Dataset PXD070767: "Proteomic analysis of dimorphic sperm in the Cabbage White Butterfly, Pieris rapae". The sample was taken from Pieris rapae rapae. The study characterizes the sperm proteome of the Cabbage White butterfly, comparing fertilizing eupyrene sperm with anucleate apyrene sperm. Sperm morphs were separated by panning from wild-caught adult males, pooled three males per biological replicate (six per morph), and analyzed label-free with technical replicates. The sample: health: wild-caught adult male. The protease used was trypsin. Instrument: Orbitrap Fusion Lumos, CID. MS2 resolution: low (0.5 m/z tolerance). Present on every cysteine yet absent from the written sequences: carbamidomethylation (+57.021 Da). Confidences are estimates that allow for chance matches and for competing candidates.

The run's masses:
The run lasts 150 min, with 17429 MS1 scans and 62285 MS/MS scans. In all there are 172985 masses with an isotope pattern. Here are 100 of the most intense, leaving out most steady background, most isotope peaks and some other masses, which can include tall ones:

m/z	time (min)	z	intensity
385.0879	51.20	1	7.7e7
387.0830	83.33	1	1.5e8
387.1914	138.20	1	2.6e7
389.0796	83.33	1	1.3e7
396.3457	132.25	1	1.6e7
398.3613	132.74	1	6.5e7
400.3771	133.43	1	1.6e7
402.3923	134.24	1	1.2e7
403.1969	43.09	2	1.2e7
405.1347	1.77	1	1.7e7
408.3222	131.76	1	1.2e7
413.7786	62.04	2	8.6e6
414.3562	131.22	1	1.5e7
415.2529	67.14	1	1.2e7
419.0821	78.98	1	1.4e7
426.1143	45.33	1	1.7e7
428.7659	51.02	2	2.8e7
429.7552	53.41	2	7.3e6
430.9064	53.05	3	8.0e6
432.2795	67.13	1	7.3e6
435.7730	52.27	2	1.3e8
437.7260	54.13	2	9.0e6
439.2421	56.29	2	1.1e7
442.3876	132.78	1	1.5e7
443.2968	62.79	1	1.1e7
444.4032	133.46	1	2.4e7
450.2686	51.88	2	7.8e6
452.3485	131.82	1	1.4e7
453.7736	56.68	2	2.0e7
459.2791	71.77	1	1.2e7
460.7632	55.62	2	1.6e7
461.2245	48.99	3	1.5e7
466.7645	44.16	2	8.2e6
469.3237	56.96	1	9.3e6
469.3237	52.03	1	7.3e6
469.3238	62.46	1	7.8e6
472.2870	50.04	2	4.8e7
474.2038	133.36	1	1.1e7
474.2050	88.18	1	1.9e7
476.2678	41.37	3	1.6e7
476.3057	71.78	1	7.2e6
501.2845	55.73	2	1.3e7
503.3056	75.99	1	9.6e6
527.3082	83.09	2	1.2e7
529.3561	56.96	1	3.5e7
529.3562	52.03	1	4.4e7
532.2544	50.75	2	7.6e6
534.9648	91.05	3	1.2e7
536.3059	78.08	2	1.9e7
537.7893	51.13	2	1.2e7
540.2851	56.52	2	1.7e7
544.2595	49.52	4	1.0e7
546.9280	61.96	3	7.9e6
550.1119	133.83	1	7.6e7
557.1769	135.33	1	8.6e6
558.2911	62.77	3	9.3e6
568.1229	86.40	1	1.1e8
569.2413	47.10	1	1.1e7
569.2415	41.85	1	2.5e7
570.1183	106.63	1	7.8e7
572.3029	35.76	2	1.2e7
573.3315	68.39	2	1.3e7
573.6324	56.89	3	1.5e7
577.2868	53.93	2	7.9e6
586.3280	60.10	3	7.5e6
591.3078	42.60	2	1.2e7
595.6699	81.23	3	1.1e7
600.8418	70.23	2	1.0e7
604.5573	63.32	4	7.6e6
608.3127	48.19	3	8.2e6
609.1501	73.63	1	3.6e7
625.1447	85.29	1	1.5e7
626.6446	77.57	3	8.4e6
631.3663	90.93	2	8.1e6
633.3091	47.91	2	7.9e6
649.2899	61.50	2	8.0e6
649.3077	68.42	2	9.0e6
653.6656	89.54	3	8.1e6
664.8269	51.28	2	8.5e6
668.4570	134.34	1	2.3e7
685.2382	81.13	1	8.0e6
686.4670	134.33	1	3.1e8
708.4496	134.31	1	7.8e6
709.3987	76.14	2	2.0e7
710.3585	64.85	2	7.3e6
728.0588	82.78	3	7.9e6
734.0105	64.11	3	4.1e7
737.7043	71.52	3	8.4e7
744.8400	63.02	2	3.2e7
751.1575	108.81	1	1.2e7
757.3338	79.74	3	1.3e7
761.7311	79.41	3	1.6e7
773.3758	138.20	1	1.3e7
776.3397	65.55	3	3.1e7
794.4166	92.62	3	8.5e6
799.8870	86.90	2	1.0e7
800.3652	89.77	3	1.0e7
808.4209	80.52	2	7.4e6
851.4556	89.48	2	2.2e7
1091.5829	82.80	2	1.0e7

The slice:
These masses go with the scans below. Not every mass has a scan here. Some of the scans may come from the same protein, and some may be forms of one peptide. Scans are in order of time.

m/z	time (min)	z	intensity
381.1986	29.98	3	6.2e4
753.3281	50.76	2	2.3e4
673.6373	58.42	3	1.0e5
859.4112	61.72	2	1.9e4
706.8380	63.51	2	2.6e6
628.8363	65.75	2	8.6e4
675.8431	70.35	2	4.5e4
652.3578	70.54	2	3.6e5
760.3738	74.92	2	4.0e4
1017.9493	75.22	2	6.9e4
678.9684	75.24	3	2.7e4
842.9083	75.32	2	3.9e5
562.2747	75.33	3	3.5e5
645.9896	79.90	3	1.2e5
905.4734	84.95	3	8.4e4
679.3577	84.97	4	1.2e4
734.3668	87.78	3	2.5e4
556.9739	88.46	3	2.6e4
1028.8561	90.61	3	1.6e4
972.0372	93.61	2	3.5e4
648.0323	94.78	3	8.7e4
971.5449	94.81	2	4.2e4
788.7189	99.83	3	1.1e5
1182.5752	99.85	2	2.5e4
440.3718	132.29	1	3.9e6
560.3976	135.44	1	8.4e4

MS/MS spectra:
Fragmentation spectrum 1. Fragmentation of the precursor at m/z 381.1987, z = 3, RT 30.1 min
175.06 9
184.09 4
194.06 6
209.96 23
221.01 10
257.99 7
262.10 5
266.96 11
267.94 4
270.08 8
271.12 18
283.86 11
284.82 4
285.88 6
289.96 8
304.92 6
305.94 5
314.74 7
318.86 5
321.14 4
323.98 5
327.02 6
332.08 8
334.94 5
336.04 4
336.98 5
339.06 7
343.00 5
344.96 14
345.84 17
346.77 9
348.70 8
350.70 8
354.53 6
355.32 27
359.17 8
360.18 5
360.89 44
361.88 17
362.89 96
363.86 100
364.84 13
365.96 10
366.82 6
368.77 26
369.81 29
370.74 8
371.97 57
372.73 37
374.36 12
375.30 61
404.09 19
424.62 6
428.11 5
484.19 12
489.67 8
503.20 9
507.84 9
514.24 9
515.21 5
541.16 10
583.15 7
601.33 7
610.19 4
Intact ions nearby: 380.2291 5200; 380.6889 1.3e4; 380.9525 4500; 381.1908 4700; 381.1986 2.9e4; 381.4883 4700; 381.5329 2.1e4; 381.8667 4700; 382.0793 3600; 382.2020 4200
Peaks accounted for: 175.06: y1 +R, 289.96: y2 +D, 404.09: y3 +N, 541.16: y4 +H, 271.12: y4++, 270.08: b2 +RI, 514.24: b4 +PF, 601.33: b5 +S, 369.81: b6++ +H, 360.89: b6-H2O++, 484.19: b8++ or y8-H2O++, 375.30: precursor-H2O+++
Best candidate: RIPFSHNDR [confident, 99%]
From: arginine kinase (PMACD_LOCUS9129, A0A821TLV3, Pieris macdunnoughi)

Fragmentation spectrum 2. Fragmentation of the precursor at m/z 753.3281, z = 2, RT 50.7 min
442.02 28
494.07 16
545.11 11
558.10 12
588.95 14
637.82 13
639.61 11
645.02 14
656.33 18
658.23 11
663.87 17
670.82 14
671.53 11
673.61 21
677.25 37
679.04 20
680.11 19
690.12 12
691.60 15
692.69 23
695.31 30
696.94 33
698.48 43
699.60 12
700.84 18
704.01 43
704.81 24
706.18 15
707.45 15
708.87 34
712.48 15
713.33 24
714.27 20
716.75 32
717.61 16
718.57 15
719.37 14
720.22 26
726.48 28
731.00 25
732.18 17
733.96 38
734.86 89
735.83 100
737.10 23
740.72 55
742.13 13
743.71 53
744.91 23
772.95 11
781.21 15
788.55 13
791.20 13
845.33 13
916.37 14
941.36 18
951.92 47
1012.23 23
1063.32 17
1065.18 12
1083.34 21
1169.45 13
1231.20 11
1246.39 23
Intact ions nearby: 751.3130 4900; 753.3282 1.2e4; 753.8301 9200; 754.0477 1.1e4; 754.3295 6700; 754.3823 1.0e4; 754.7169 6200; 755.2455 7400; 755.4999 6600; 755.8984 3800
Peaks accounted for: 781.21: y7, 1012.23: y9 +AC, 1083.34: y10 +A, 1246.39: y11 +Y, 704.01: y12++ +C, 494.07: b4, 941.36: y8 or b8
Best candidate: VCYAACTDGAVYR [probable, 90%]
From: Uncharacterized protein (PIBRA_LOCUS8624, A0A9P0XER0, Pieris brassicae)

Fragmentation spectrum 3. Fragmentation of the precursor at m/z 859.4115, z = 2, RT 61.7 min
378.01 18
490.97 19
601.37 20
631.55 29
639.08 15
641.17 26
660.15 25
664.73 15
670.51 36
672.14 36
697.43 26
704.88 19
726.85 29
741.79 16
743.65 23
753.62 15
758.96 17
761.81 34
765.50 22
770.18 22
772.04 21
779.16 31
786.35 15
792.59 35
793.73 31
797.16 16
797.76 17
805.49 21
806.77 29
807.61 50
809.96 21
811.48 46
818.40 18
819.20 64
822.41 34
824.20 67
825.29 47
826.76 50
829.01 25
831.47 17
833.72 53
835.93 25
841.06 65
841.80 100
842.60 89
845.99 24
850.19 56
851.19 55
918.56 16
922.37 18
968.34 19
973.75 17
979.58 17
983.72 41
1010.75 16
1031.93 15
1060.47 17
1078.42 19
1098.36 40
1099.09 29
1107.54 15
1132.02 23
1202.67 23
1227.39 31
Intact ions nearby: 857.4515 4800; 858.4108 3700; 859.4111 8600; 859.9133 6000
Peaks accounted for: 641.17: y5, 1098.36: y9, 1227.39: y10 +E, 809.96: y13++ +YDI, 378.01: b3 +VYD, 831.47: b7-H2O, 1060.47: b9-NH3, 850.19: precursor-H2O++
Best candidate: VYDIETQEVETTYK [probable, 90%]
From: Uncharacterized protein (PIBRA_LOCUS8624, A0A9P0XER0, Pieris brassicae)

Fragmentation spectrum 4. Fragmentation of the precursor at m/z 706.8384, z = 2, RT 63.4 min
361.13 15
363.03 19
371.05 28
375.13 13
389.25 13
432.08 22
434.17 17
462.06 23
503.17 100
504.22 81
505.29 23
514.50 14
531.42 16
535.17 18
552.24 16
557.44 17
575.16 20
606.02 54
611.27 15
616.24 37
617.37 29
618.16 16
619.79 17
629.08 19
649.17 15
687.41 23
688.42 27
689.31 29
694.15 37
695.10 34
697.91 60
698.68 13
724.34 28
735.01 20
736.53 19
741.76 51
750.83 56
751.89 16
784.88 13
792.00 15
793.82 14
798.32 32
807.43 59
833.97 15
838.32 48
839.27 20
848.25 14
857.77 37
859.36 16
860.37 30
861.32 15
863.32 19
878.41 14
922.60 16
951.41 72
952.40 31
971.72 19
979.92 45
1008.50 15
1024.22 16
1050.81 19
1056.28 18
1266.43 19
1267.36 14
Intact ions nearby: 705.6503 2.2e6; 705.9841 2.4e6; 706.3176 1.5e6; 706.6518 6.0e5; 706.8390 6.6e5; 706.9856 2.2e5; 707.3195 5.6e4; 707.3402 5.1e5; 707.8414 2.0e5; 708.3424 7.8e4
Peaks accounted for: none
Best candidate: no reliable match

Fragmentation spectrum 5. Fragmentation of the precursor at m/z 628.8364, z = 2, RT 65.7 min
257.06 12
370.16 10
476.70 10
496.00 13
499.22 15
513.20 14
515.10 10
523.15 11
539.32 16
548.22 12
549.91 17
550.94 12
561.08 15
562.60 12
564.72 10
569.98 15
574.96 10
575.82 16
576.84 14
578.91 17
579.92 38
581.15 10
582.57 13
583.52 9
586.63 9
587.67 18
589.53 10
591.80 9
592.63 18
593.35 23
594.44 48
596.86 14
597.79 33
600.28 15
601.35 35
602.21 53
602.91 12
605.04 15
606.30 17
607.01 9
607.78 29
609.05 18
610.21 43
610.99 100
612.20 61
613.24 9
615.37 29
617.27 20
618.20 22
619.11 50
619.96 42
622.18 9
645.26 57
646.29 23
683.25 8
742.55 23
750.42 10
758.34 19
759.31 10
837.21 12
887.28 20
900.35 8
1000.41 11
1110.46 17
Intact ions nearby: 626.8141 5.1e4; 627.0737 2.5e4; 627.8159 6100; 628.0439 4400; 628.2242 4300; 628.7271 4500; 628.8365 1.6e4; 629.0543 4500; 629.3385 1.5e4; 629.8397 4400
Peaks accounted for: 548.22: y4, 645.26: y5 +P, 758.34: y6 +L, 887.28: y7 +E, 1000.41: y8 +L, 564.72: y9++ +Q, 600.28: y10++ +A, 257.06: b3 +GAQ, 370.16: b4 +L, 499.22: b5 +E, 837.21: b8 +LPQ, 1110.46: b10 +CL, 646.29: y5 isotope, 759.31: y6 isotope
Best candidate: GAQLELPQCLK [confident, 99%]
From: 3-hydroxyisobutyryl-CoA hydrolase, mitochondrial (PIBRA_LOCUS9881, A0A9P0TRD4, Pieris brassicae)

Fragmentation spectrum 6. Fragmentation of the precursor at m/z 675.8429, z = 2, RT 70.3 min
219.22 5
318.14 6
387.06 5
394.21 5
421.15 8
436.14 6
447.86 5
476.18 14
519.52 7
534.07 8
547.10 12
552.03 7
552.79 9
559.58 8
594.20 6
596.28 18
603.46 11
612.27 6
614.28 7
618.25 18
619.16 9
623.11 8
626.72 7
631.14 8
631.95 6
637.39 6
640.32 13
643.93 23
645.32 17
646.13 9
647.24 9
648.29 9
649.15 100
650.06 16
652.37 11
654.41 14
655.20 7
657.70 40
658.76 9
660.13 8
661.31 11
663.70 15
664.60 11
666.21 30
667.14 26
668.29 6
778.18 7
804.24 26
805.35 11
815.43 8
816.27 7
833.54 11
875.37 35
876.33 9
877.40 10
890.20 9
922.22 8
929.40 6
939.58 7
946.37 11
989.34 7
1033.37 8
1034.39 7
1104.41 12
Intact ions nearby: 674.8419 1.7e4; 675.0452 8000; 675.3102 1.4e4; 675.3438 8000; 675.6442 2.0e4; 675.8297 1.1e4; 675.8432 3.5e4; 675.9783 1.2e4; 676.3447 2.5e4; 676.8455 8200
Peaks accounted for: 618.25: y5, 804.24: y6 +W, 875.37: y7 +A, 946.37: y8 +A, 1033.37: y9 +S, 1104.41: y10 +A, 552.79: y10++, 318.14: b3 +VFA, 476.18: b5 +SA, 547.10: b6 +A, 929.40: y8-NH3, 387.06: b4-H2O, 619.16: y5 isotope, 805.35: y6 isotope, 876.33: y7 isotope, 1034.39: y9 isotope
Best candidate: VFASAAWDNTLR [confident, 99%]
From: Uncharacterized protein (PIBRA_LOCUS8624, A0A9P0XER0, Pieris brassicae)

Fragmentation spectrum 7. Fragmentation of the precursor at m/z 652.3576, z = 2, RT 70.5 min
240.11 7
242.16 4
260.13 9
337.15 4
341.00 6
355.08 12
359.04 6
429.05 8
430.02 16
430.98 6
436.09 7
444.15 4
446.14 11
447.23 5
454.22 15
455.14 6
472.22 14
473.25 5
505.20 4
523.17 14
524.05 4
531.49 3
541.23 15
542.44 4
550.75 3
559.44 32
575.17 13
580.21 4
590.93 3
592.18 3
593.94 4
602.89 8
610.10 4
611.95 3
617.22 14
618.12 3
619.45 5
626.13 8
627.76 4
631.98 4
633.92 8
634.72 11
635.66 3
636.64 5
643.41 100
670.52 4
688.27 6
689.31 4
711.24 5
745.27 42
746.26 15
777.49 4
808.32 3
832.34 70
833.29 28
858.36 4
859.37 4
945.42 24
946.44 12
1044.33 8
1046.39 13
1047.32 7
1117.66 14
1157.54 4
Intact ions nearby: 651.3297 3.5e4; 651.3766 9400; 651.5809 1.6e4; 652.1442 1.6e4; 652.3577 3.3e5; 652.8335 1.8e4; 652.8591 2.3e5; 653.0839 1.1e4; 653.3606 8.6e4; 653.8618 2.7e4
Peaks accounted for: 260.13: y2 +LK, 446.14: y4 +GE, 575.17: y5 +E, 688.27: y6 +L, 745.27: y7 +G, 832.34: y8 +S, 945.42: y9 +L, 1046.39: y10 +T, 1117.66: y11 +A, 559.44: y11++, 602.89: y12++ +S, 359.04: b4, 472.22: b5 +L, 858.36: b9, 1044.33: b11 +GE, 1157.54: b12 +L, 242.16: y2-H2O, 429.05: y4-NH3, 240.11: b3-H2O, 341.00: b4-H2O, 454.22: b5-H2O, 541.23: b6-H2O, 711.24: b8-H2O, 444.15: a5, 643.41: precursor-H2O++, 746.26: y7 isotope, 833.29: y8 isotope, 946.44: y9 isotope, 1047.32: y10 isotope
Best candidate: VSATLSGLEGELK [confident, 99%]
From: arginine kinase (PMACD_LOCUS9129, A0A821TLV3, Pieris macdunnoughi)

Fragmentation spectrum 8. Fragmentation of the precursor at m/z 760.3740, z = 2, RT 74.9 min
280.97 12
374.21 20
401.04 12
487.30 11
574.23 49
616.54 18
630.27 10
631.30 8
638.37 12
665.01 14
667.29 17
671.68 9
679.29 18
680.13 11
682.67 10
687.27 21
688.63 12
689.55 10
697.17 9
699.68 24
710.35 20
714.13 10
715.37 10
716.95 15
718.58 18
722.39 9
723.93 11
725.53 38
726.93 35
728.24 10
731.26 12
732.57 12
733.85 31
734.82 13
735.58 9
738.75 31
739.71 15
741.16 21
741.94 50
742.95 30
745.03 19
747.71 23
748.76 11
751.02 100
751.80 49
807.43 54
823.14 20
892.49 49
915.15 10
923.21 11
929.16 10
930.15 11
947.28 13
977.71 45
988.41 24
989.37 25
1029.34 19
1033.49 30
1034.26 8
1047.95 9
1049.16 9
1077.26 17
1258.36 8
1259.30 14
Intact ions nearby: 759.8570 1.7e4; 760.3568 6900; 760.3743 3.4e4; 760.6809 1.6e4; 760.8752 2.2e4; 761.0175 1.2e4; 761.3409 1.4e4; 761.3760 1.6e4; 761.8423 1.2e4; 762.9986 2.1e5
Peaks accounted for: 374.21: y3 +LNK, 487.30: y4 +L, 574.23: y5 +S, 687.27: y6 +L, 1029.34: y9 +NEV, 1258.36: y11 +ND, 1033.49: b9, 1259.30: b11 +LL, 929.16: b8-NH3, 751.02: precursor-H2O++
Best candidate: CTNDNEVLSLLNK [confident, 99%]
From: 3-hydroxyisobutyryl-CoA hydrolase, mitochondrial (PIBRA_LOCUS9881, A0A9P0TRD4, Pieris brassicae)

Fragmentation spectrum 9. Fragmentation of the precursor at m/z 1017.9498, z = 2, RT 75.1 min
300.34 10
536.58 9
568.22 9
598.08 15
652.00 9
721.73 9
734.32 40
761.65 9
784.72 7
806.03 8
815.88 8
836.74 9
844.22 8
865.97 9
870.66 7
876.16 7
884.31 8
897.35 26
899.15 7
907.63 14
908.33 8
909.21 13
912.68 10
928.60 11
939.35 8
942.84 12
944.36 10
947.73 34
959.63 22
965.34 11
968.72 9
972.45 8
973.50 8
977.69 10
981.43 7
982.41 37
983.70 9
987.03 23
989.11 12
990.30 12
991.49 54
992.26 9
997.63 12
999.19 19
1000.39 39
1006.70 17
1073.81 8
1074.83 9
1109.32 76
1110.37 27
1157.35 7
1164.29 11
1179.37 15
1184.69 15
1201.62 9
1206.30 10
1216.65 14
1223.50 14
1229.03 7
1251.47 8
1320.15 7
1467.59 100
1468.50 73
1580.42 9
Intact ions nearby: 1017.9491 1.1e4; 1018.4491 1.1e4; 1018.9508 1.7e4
Peaks accounted for: 1109.32: y9, 1223.50: y10 +N, 1467.59: y12 +PF, 734.32: y12++, 815.88: y13++ +Y, 844.22: y14++ +G, 568.22: b5, 908.33: b8-H2O, 1580.42: b14-NH3, 909.21: b8-NH3 or y15++, 1110.37: y9 isotope, 1468.50: y12 isotope
Best candidate: SMEGYPFNPCLTEAQYK [probable, 90%]
From: arginine kinase (PMACD_LOCUS9129, A0A821TLV3, Pieris macdunnoughi)

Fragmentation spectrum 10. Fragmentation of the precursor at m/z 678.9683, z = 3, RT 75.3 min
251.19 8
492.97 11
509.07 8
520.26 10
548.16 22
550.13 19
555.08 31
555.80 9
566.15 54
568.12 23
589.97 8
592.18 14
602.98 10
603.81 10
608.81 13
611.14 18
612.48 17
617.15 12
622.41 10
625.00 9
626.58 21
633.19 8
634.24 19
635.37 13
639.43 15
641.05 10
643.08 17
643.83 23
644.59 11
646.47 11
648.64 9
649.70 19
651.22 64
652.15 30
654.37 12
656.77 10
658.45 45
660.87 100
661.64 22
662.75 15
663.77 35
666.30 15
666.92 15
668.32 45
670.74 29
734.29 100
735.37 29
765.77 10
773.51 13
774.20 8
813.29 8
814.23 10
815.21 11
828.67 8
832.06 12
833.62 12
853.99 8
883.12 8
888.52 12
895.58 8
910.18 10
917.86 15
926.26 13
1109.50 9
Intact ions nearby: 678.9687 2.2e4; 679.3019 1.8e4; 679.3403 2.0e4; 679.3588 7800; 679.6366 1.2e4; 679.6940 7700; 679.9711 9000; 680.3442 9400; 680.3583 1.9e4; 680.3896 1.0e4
Same neutral mass as scan 9, in a different charge state and at about the same time. Recurring here: that scan's b5, y9 and y12++.
Peaks accounted for: 509.07: y4, 1109.50: y9, 555.08: y9++, 612.48: y10++ +N, 734.29: y12++ +PF, 568.12: b5, 926.26: b8 +PFN, 592.18: b10++ +PC, 550.13: b5-H2O
Best candidate: SMEGYPFNPCLTEAQYK [probable, 90%]
From: arginine kinase (PMACD_LOCUS9129, A0A821TLV3, Pieris macdunnoughi)

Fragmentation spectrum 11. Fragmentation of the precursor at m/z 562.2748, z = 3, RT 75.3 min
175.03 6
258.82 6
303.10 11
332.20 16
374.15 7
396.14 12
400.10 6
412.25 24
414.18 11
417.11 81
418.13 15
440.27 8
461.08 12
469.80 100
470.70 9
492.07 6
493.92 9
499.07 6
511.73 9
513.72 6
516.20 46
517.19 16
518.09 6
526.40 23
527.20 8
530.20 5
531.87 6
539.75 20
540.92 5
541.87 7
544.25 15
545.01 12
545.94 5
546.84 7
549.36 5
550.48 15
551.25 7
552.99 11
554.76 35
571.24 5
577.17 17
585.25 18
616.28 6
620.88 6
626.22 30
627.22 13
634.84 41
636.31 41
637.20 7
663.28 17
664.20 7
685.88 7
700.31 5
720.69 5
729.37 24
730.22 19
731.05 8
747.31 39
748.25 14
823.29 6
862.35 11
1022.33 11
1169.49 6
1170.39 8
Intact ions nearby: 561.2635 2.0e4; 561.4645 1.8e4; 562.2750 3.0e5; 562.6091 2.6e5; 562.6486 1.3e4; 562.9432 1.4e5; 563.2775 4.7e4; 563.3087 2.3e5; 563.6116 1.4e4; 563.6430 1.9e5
Peaks accounted for: 175.03: y1 +R, 303.10: y2 +Q, 417.11: y3 +N, 516.20: y4 +V, 663.28: y5 +F, 332.20: y5++, 823.29: y6 +C, 412.25: y6++, 469.80: y7++ +D, 526.40: y8++ +I, 554.76: y9++ +G, 636.31: y10++ +Y, 685.88: y11++ +V, 729.37: y12++ +S, 414.18: b4, 577.17: b5 +Y, 747.31: b7 +GI, 374.15: b7++, 862.35: b8 +D, 1022.33: b9 +C, 511.73: b9++, 1169.49: b10 +F, 585.25: b10++, 634.84: b11++ +V, 400.10: y3-NH3, 396.14: b4-H2O, 616.28: b6-H2O, 461.08: y7-NH3++ or y7-H2O++, 418.13: y3 isotope, 517.19: y4 isotope, 664.20: y5 isotope, 748.25: b7 isotope
Best candidate: INSVYGIDCFVNQR [confident, 99%]
From: Metalloendopeptidase (PMACD_LOCUS12903, A0A821WAM8, Pieris macdunnoughi)

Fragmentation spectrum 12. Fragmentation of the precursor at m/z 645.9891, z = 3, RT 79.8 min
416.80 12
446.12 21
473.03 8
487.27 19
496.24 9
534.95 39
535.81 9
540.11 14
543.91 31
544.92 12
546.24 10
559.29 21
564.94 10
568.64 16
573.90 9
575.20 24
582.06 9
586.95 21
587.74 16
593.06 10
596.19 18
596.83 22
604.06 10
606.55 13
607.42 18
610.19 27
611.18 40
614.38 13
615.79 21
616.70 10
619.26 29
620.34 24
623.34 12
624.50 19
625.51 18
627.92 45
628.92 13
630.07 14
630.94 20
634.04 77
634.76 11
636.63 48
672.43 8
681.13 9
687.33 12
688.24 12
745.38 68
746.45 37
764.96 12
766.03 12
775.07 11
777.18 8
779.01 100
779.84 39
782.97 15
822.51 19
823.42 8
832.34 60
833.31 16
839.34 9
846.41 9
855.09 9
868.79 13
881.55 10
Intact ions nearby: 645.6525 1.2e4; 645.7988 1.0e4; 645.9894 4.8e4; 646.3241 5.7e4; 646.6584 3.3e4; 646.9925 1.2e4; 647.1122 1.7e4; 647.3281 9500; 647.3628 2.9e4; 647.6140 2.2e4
Relative to scan 7, the neutral mass is about 632.24 Da heavier. The peaks in common include that scan's y4, y5, y6, y7 and y8.
Peaks accounted for: 446.12: y4, 575.20: y5 +E, 688.24: y6 +L, 745.38: y7 +G, 832.34: y8 +S, 473.03: y9++ +L, 496.24: b9++, 596.19: b11++ +LS, 543.91: b10-H2O++, 672.43: b13-H2O++, 559.29: y11++ or y16+++, 746.45: y7 isotope, 833.31: y8 isotope
Best candidate: EMEDKVSATLSGLEGELK [probable, 90%]
From: arginine kinase (PMACD_LOCUS9129, A0A821TLV3, Pieris macdunnoughi)

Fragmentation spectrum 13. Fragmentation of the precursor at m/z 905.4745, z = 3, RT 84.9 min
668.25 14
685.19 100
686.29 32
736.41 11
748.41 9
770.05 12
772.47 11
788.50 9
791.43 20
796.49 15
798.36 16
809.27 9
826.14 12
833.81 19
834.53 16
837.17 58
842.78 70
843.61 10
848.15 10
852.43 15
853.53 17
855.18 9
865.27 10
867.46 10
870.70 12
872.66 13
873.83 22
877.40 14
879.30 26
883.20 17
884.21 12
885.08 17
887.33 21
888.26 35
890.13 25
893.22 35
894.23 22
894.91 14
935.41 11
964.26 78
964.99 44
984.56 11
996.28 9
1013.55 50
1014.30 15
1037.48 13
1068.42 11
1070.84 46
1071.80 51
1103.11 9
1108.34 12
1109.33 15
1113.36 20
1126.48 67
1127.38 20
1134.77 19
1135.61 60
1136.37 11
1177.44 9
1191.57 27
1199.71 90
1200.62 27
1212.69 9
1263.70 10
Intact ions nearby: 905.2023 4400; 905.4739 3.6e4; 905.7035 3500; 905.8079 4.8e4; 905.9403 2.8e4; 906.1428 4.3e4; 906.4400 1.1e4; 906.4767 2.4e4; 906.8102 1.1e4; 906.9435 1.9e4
Peaks accounted for: 964.26: y17++, 1013.55: y18++ +V, 1070.84: y19++ +D, 1135.61: y20++ +Q, 1199.71: y21++ +E, 1263.70: y22++ +Q, 1177.44: b10, 852.43: b15++
Best candidate: STQEQDVLFENLNNAGIITLNRPK [probable, 90%]
From: 3-hydroxyisobutyryl-CoA hydrolase, mitochondrial (PIBRA_LOCUS9881, A0A9P0TRD4, Pieris brassicae)

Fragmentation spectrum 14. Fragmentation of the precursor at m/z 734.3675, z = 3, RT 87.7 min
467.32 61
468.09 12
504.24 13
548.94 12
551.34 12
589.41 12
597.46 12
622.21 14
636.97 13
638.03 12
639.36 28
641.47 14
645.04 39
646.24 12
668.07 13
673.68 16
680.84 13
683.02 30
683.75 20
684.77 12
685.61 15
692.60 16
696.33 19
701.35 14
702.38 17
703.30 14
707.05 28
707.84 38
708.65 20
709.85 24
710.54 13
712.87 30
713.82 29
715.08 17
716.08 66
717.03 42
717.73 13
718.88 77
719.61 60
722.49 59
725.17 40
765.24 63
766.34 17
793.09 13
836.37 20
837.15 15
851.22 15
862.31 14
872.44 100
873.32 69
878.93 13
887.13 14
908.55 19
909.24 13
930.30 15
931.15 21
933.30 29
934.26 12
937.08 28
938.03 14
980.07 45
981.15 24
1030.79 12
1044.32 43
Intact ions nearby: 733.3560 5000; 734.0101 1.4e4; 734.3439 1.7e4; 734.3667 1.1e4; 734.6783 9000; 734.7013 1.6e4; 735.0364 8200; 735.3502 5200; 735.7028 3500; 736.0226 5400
Peaks accounted for: 933.30: y7, 467.32: y7++, 589.41: y9++ +ED, 718.88: y12++ +AST, 930.30: y16++, 1044.32: y18++ +DI, 765.24: b7, 836.37: y6 or b8, 766.34: b7 isotope, 934.26: y7 isotope
Best candidate: IDIPNLVASTEDPPQYCIR [probable, 90%]
From: Uncharacterized protein (PIBRA_LOCUS8624, A0A9P0XER0, Pieris brassicae)

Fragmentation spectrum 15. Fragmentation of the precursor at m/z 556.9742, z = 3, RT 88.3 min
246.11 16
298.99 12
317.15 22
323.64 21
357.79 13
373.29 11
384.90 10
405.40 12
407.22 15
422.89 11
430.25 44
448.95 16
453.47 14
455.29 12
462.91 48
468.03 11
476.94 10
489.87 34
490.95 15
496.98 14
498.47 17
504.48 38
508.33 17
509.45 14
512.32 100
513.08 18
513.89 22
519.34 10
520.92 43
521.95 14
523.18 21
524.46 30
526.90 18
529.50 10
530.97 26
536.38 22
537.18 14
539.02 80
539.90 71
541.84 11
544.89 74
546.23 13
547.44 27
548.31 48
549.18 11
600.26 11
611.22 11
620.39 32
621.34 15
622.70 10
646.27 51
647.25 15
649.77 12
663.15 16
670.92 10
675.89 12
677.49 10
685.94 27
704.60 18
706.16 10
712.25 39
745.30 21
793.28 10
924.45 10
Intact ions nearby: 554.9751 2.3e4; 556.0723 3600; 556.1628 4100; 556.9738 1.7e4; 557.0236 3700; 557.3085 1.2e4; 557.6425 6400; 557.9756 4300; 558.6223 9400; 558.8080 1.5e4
Peaks accounted for: 246.11: y2 +AR, 317.15: y3 +A, 430.25: y4 +L, 646.27: y6 +TN(+0.98), 323.64: y6++, 745.30: y7 +V, 373.29: y7++, 611.22: b5, 924.45: b8 +ISL, 462.91: b8++, 512.32: b9++ +V, 620.39: b11++ +TN(+0.98), 712.25: b13++ +LA, 647.25: y6 isotope
Best candidate: TLQHMISLVTN(+0.98)LAAR [confident, 99%]
From: DUF4795 domain-containing protein (PIBRA_LOCUS136, A0A9P0SEK8, Pieris brassicae)

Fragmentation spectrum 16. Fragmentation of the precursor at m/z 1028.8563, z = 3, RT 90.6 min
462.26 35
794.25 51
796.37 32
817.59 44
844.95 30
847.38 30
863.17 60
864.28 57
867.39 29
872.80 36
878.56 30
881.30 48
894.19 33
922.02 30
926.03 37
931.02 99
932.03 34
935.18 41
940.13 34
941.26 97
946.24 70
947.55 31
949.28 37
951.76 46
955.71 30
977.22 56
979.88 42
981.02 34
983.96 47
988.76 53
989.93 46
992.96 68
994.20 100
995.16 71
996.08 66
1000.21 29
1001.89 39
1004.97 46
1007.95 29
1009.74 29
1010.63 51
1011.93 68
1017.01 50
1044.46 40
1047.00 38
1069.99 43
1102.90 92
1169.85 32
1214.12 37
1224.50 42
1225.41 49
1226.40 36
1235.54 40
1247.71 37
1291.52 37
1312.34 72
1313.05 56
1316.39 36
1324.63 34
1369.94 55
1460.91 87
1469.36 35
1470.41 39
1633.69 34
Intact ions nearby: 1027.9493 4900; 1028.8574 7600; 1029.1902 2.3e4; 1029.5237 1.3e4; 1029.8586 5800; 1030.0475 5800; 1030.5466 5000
Peaks accounted for: 462.26: y4, 1224.50: y10, 844.95: y22+++, 867.39: b9, 817.59: b16++, 931.02: b18++ +QV, 1312.34: b24++, 1369.94: b25++ +D, 922.02: b18-H2O++
Best candidate: TALLGPDAKPDELNVVQVETMCLQDSIK [probable, 90%]
From: Nucleoplasmin core domain-containing protein (PIBRA_LOCUS12746, A0A9P0TY20, Pieris brassicae)

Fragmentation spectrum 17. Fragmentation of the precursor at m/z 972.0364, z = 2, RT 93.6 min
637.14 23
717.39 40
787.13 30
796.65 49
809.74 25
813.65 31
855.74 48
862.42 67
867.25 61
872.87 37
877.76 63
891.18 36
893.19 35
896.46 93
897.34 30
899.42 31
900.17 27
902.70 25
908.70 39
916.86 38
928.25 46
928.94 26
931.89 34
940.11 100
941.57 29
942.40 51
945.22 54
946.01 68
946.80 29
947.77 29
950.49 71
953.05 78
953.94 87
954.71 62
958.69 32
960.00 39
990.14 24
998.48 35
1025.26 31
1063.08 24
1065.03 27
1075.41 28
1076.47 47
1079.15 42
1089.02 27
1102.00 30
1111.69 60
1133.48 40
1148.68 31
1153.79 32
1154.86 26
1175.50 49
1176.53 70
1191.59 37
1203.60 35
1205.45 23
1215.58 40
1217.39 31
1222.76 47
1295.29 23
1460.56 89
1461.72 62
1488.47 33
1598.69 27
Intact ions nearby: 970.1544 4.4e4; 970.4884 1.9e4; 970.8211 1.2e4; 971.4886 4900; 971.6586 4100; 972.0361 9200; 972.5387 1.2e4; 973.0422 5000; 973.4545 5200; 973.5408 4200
Peaks accounted for: 862.42: y7, 1076.47: y9 +TL, 1175.50: y10 +V, 1460.56: y13 +N(+0.98)GL, 867.25: b10, 1598.69: b16, 637.14: b8-H2O, 1461.72: y13 isotope
Best candidate: AGLGALN(+0.98)GLVTLQQFNAVR [unlikely, 35%]
From: DUF4795 domain-containing protein (PIBRA_LOCUS136, A0A9P0SEK8, Pieris brassicae), if the peptide is right

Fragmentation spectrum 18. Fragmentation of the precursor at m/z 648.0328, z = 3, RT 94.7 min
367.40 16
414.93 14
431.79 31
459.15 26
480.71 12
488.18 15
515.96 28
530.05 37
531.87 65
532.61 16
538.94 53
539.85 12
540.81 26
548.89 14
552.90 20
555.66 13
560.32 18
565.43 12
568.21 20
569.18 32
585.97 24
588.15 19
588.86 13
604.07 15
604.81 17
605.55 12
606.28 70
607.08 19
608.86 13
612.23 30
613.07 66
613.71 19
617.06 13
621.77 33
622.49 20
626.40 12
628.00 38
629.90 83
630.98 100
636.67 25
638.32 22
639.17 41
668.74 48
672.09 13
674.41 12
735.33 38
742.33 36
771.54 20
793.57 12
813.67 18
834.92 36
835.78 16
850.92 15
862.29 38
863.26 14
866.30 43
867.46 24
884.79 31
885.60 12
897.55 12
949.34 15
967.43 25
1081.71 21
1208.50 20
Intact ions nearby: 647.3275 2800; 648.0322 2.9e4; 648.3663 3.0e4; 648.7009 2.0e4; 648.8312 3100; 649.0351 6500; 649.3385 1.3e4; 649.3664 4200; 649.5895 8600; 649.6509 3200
Peaks accounted for: 459.15: y4, 606.28: y5 +F, 862.29: y7 +QQ, 431.79: y7++, 488.18: y8++ +L, 538.94: y9++ +T, 850.92: y16++, 866.30: b10, 967.43: b11 +T, 540.81: b12++ +L, 1208.50: b13 +Q, 604.81: b13++, 668.74: b14++ +Q, 742.33: b15++ +F, 834.92: b17++ +NA, 884.79: b18++ +V, 531.87: b12-H2O++, 588.15: y10++ or y5-H2O, 607.08: y5 isotope, 863.26: y7 isotope, 867.46: b10 isotope
Best candidate: AGLGALNGLVTLQQFNAVR [probable, 90%]
From: DUF4795 domain-containing protein (PIBRA_LOCUS136, A0A9P0SEK8, Pieris brassicae)

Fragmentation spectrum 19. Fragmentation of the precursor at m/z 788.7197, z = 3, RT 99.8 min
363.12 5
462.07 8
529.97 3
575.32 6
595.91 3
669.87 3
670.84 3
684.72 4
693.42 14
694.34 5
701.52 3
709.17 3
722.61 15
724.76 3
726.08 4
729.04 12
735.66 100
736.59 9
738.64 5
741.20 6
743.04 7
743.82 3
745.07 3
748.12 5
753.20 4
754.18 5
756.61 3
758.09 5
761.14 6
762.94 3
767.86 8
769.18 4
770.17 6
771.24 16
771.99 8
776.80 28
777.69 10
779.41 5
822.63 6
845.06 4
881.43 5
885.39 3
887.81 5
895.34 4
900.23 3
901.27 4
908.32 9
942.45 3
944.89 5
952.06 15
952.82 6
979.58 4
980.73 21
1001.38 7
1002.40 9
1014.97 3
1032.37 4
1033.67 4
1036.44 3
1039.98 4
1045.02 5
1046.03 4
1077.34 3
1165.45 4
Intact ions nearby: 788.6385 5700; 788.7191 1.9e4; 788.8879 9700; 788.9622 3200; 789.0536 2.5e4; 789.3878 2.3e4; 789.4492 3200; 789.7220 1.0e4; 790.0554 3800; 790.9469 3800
Peaks accounted for: 363.12: y3 +STR, 462.07: y4 +V, 575.32: y5 +I, 722.61: y6 +F, 908.32: y8 +GE, 979.58: y9 +A, 1165.45: y11 +DA, 693.42: b13++, 729.04: b14++ +A, 952.06: b18++
Best candidate: NWGDVETLGNLDAAGEFIVSTR [probable, 90%]
From: arginine kinase (PMACD_LOCUS9129, A0A821TLV3, Pieris macdunnoughi)

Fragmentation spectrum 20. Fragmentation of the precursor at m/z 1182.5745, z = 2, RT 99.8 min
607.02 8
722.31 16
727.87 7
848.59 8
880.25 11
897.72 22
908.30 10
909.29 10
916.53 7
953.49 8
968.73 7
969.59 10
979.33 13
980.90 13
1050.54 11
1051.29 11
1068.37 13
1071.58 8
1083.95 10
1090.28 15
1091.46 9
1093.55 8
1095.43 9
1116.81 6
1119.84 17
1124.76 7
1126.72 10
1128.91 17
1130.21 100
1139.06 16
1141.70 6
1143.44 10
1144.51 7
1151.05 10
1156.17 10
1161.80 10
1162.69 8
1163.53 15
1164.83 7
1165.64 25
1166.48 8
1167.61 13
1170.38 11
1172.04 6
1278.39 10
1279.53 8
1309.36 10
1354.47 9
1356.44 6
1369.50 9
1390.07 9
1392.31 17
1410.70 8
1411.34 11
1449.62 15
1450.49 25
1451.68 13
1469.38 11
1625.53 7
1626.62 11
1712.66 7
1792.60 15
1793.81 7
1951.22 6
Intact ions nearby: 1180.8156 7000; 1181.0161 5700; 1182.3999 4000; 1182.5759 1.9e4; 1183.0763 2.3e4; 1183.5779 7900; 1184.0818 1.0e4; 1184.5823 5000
The same neutral mass as scan 19, in a different charge state and at about the same time. The peaks in common include scan 19's y6, y8, y9 and y11.
Peaks accounted for: 722.31: y6, 908.30: y8 +GE, 979.33: y9 +A, 1050.54: y10 +A, 1165.64: y11 +D, 1278.39: y12 +L, 1449.62: y14 +GN, 1792.60: y17 +ETL, 1068.37: b10-H2O, 1625.53: b16-NH3, 1166.48: y11 isotope, 1279.53: y12 isotope
Best candidate: NWGDVETLGNLDAAGEFIVSTR [probable, 90%]
From: arginine kinase (PMACD_LOCUS9129, A0A821TLV3, Pieris macdunnoughi)

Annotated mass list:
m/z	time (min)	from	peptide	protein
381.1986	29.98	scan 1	RIPFSHNDR	arginine kinase (A0A821TLV3)
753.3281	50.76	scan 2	VCYAACTDGAVYR	Uncharacterized protein (A0A9P0XER0)
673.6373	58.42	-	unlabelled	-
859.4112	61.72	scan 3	VYDIETQEVETTYK	Uncharacterized protein (A0A9P0XER0)
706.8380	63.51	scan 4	unlabelled	-
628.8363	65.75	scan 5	GAQLELPQCLK	3-hydroxyisobutyryl-CoA hydrolase, mitochondrial (A0A9P0TRD4)
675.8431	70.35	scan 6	VFASAAWDNTLR	Uncharacterized protein (A0A9P0XER0)
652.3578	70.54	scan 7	VSATLSGLEGELK	arginine kinase (A0A821TLV3)
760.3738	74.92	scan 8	CTNDNEVLSLLNK	3-hydroxyisobutyryl-CoA hydrolase, mitochondrial (A0A9P0TRD4)
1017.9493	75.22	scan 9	SMEGYPFNPCLTEAQYK	arginine kinase (A0A821TLV3)
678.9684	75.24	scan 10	SMEGYPFNPCLTEAQYK	arginine kinase (A0A821TLV3)
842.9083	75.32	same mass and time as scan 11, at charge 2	INSVYGIDCFVNQR	Metalloendopeptidase (A0A821WAM8)
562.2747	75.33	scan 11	INSVYGIDCFVNQR	Metalloendopeptidase (A0A821WAM8)
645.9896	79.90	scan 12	EMEDKVSATLSGLEGELK	arginine kinase (A0A821TLV3)
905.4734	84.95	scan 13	STQEQDVLFENLNNAGIITLNRPK	3-hydroxyisobutyryl-CoA hydrolase, mitochondrial (A0A9P0TRD4)
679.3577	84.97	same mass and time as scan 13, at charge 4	STQEQDVLFENLNNAGIITLNRPK	3-hydroxyisobutyryl-CoA hydrolase, mitochondrial (A0A9P0TRD4)
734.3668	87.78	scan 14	IDIPNLVASTEDPPQYCIR	Uncharacterized protein (A0A9P0XER0)
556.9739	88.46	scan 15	TLQHMISLVTN(+0.98)LAAR	DUF4795 domain-containing protein (A0A9P0SEK8)
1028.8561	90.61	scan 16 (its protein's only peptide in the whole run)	TALLGPDAKPDELNVVQVETMCLQDSIK	Nucleoplasmin core domain-containing protein (A0A9P0TY20) (rests on one peptide)
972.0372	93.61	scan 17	AGLGALN(+0.98)GLVTLQQFNAVR (only a guess)	DUF4795 domain-containing protein (A0A9P0SEK8), if the peptide is right
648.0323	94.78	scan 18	AGLGALNGLVTLQQFNAVR	DUF4795 domain-containing protein (A0A9P0SEK8)
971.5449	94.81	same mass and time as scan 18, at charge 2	AGLGALNGLVTLQQFNAVR	DUF4795 domain-containing protein (A0A9P0SEK8)
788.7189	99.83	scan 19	NWGDVETLGNLDAAGEFIVSTR	arginine kinase (A0A821TLV3)
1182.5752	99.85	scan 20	NWGDVETLGNLDAAGEFIVSTR	arginine kinase (A0A821TLV3)
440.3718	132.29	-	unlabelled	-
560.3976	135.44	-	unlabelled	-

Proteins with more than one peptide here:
- Scans 1, 7, 9, 10, 12, 19 and 20: 5 peptides of arginine kinase (PMACD_LOCUS9129, A0A821TLV3, Pieris macdunnoughi). These scans cover residues 132-153, 159-193 and 285-293 of its 385 residues.
- Scans 2, 3, 6 and 14: 4 peptides of Uncharacterized protein (PIBRA_LOCUS8624, A0A9P0XER0, Pieris brassicae). These scans cover residues 111-142, 197-210 and 243-254 of its 269 residues.
- Scans 5, 8 and 13: 3 peptides of 3-hydroxyisobutyryl-CoA hydrolase, mitochondrial (PIBRA_LOCUS9881, A0A9P0TRD4, Pieris brassicae). These scans cover residues 2-25, 195-207 and 273-283 of its 348 residues.
- Scans 15 and 18: 2 peptides of DUF4795 domain-containing protein (PIBRA_LOCUS136, A0A9P0SEK8, Pieris brassicae). These scans cover residues 440-454 and 729-747 of its 1004 residues. Scan 17 may belong here too.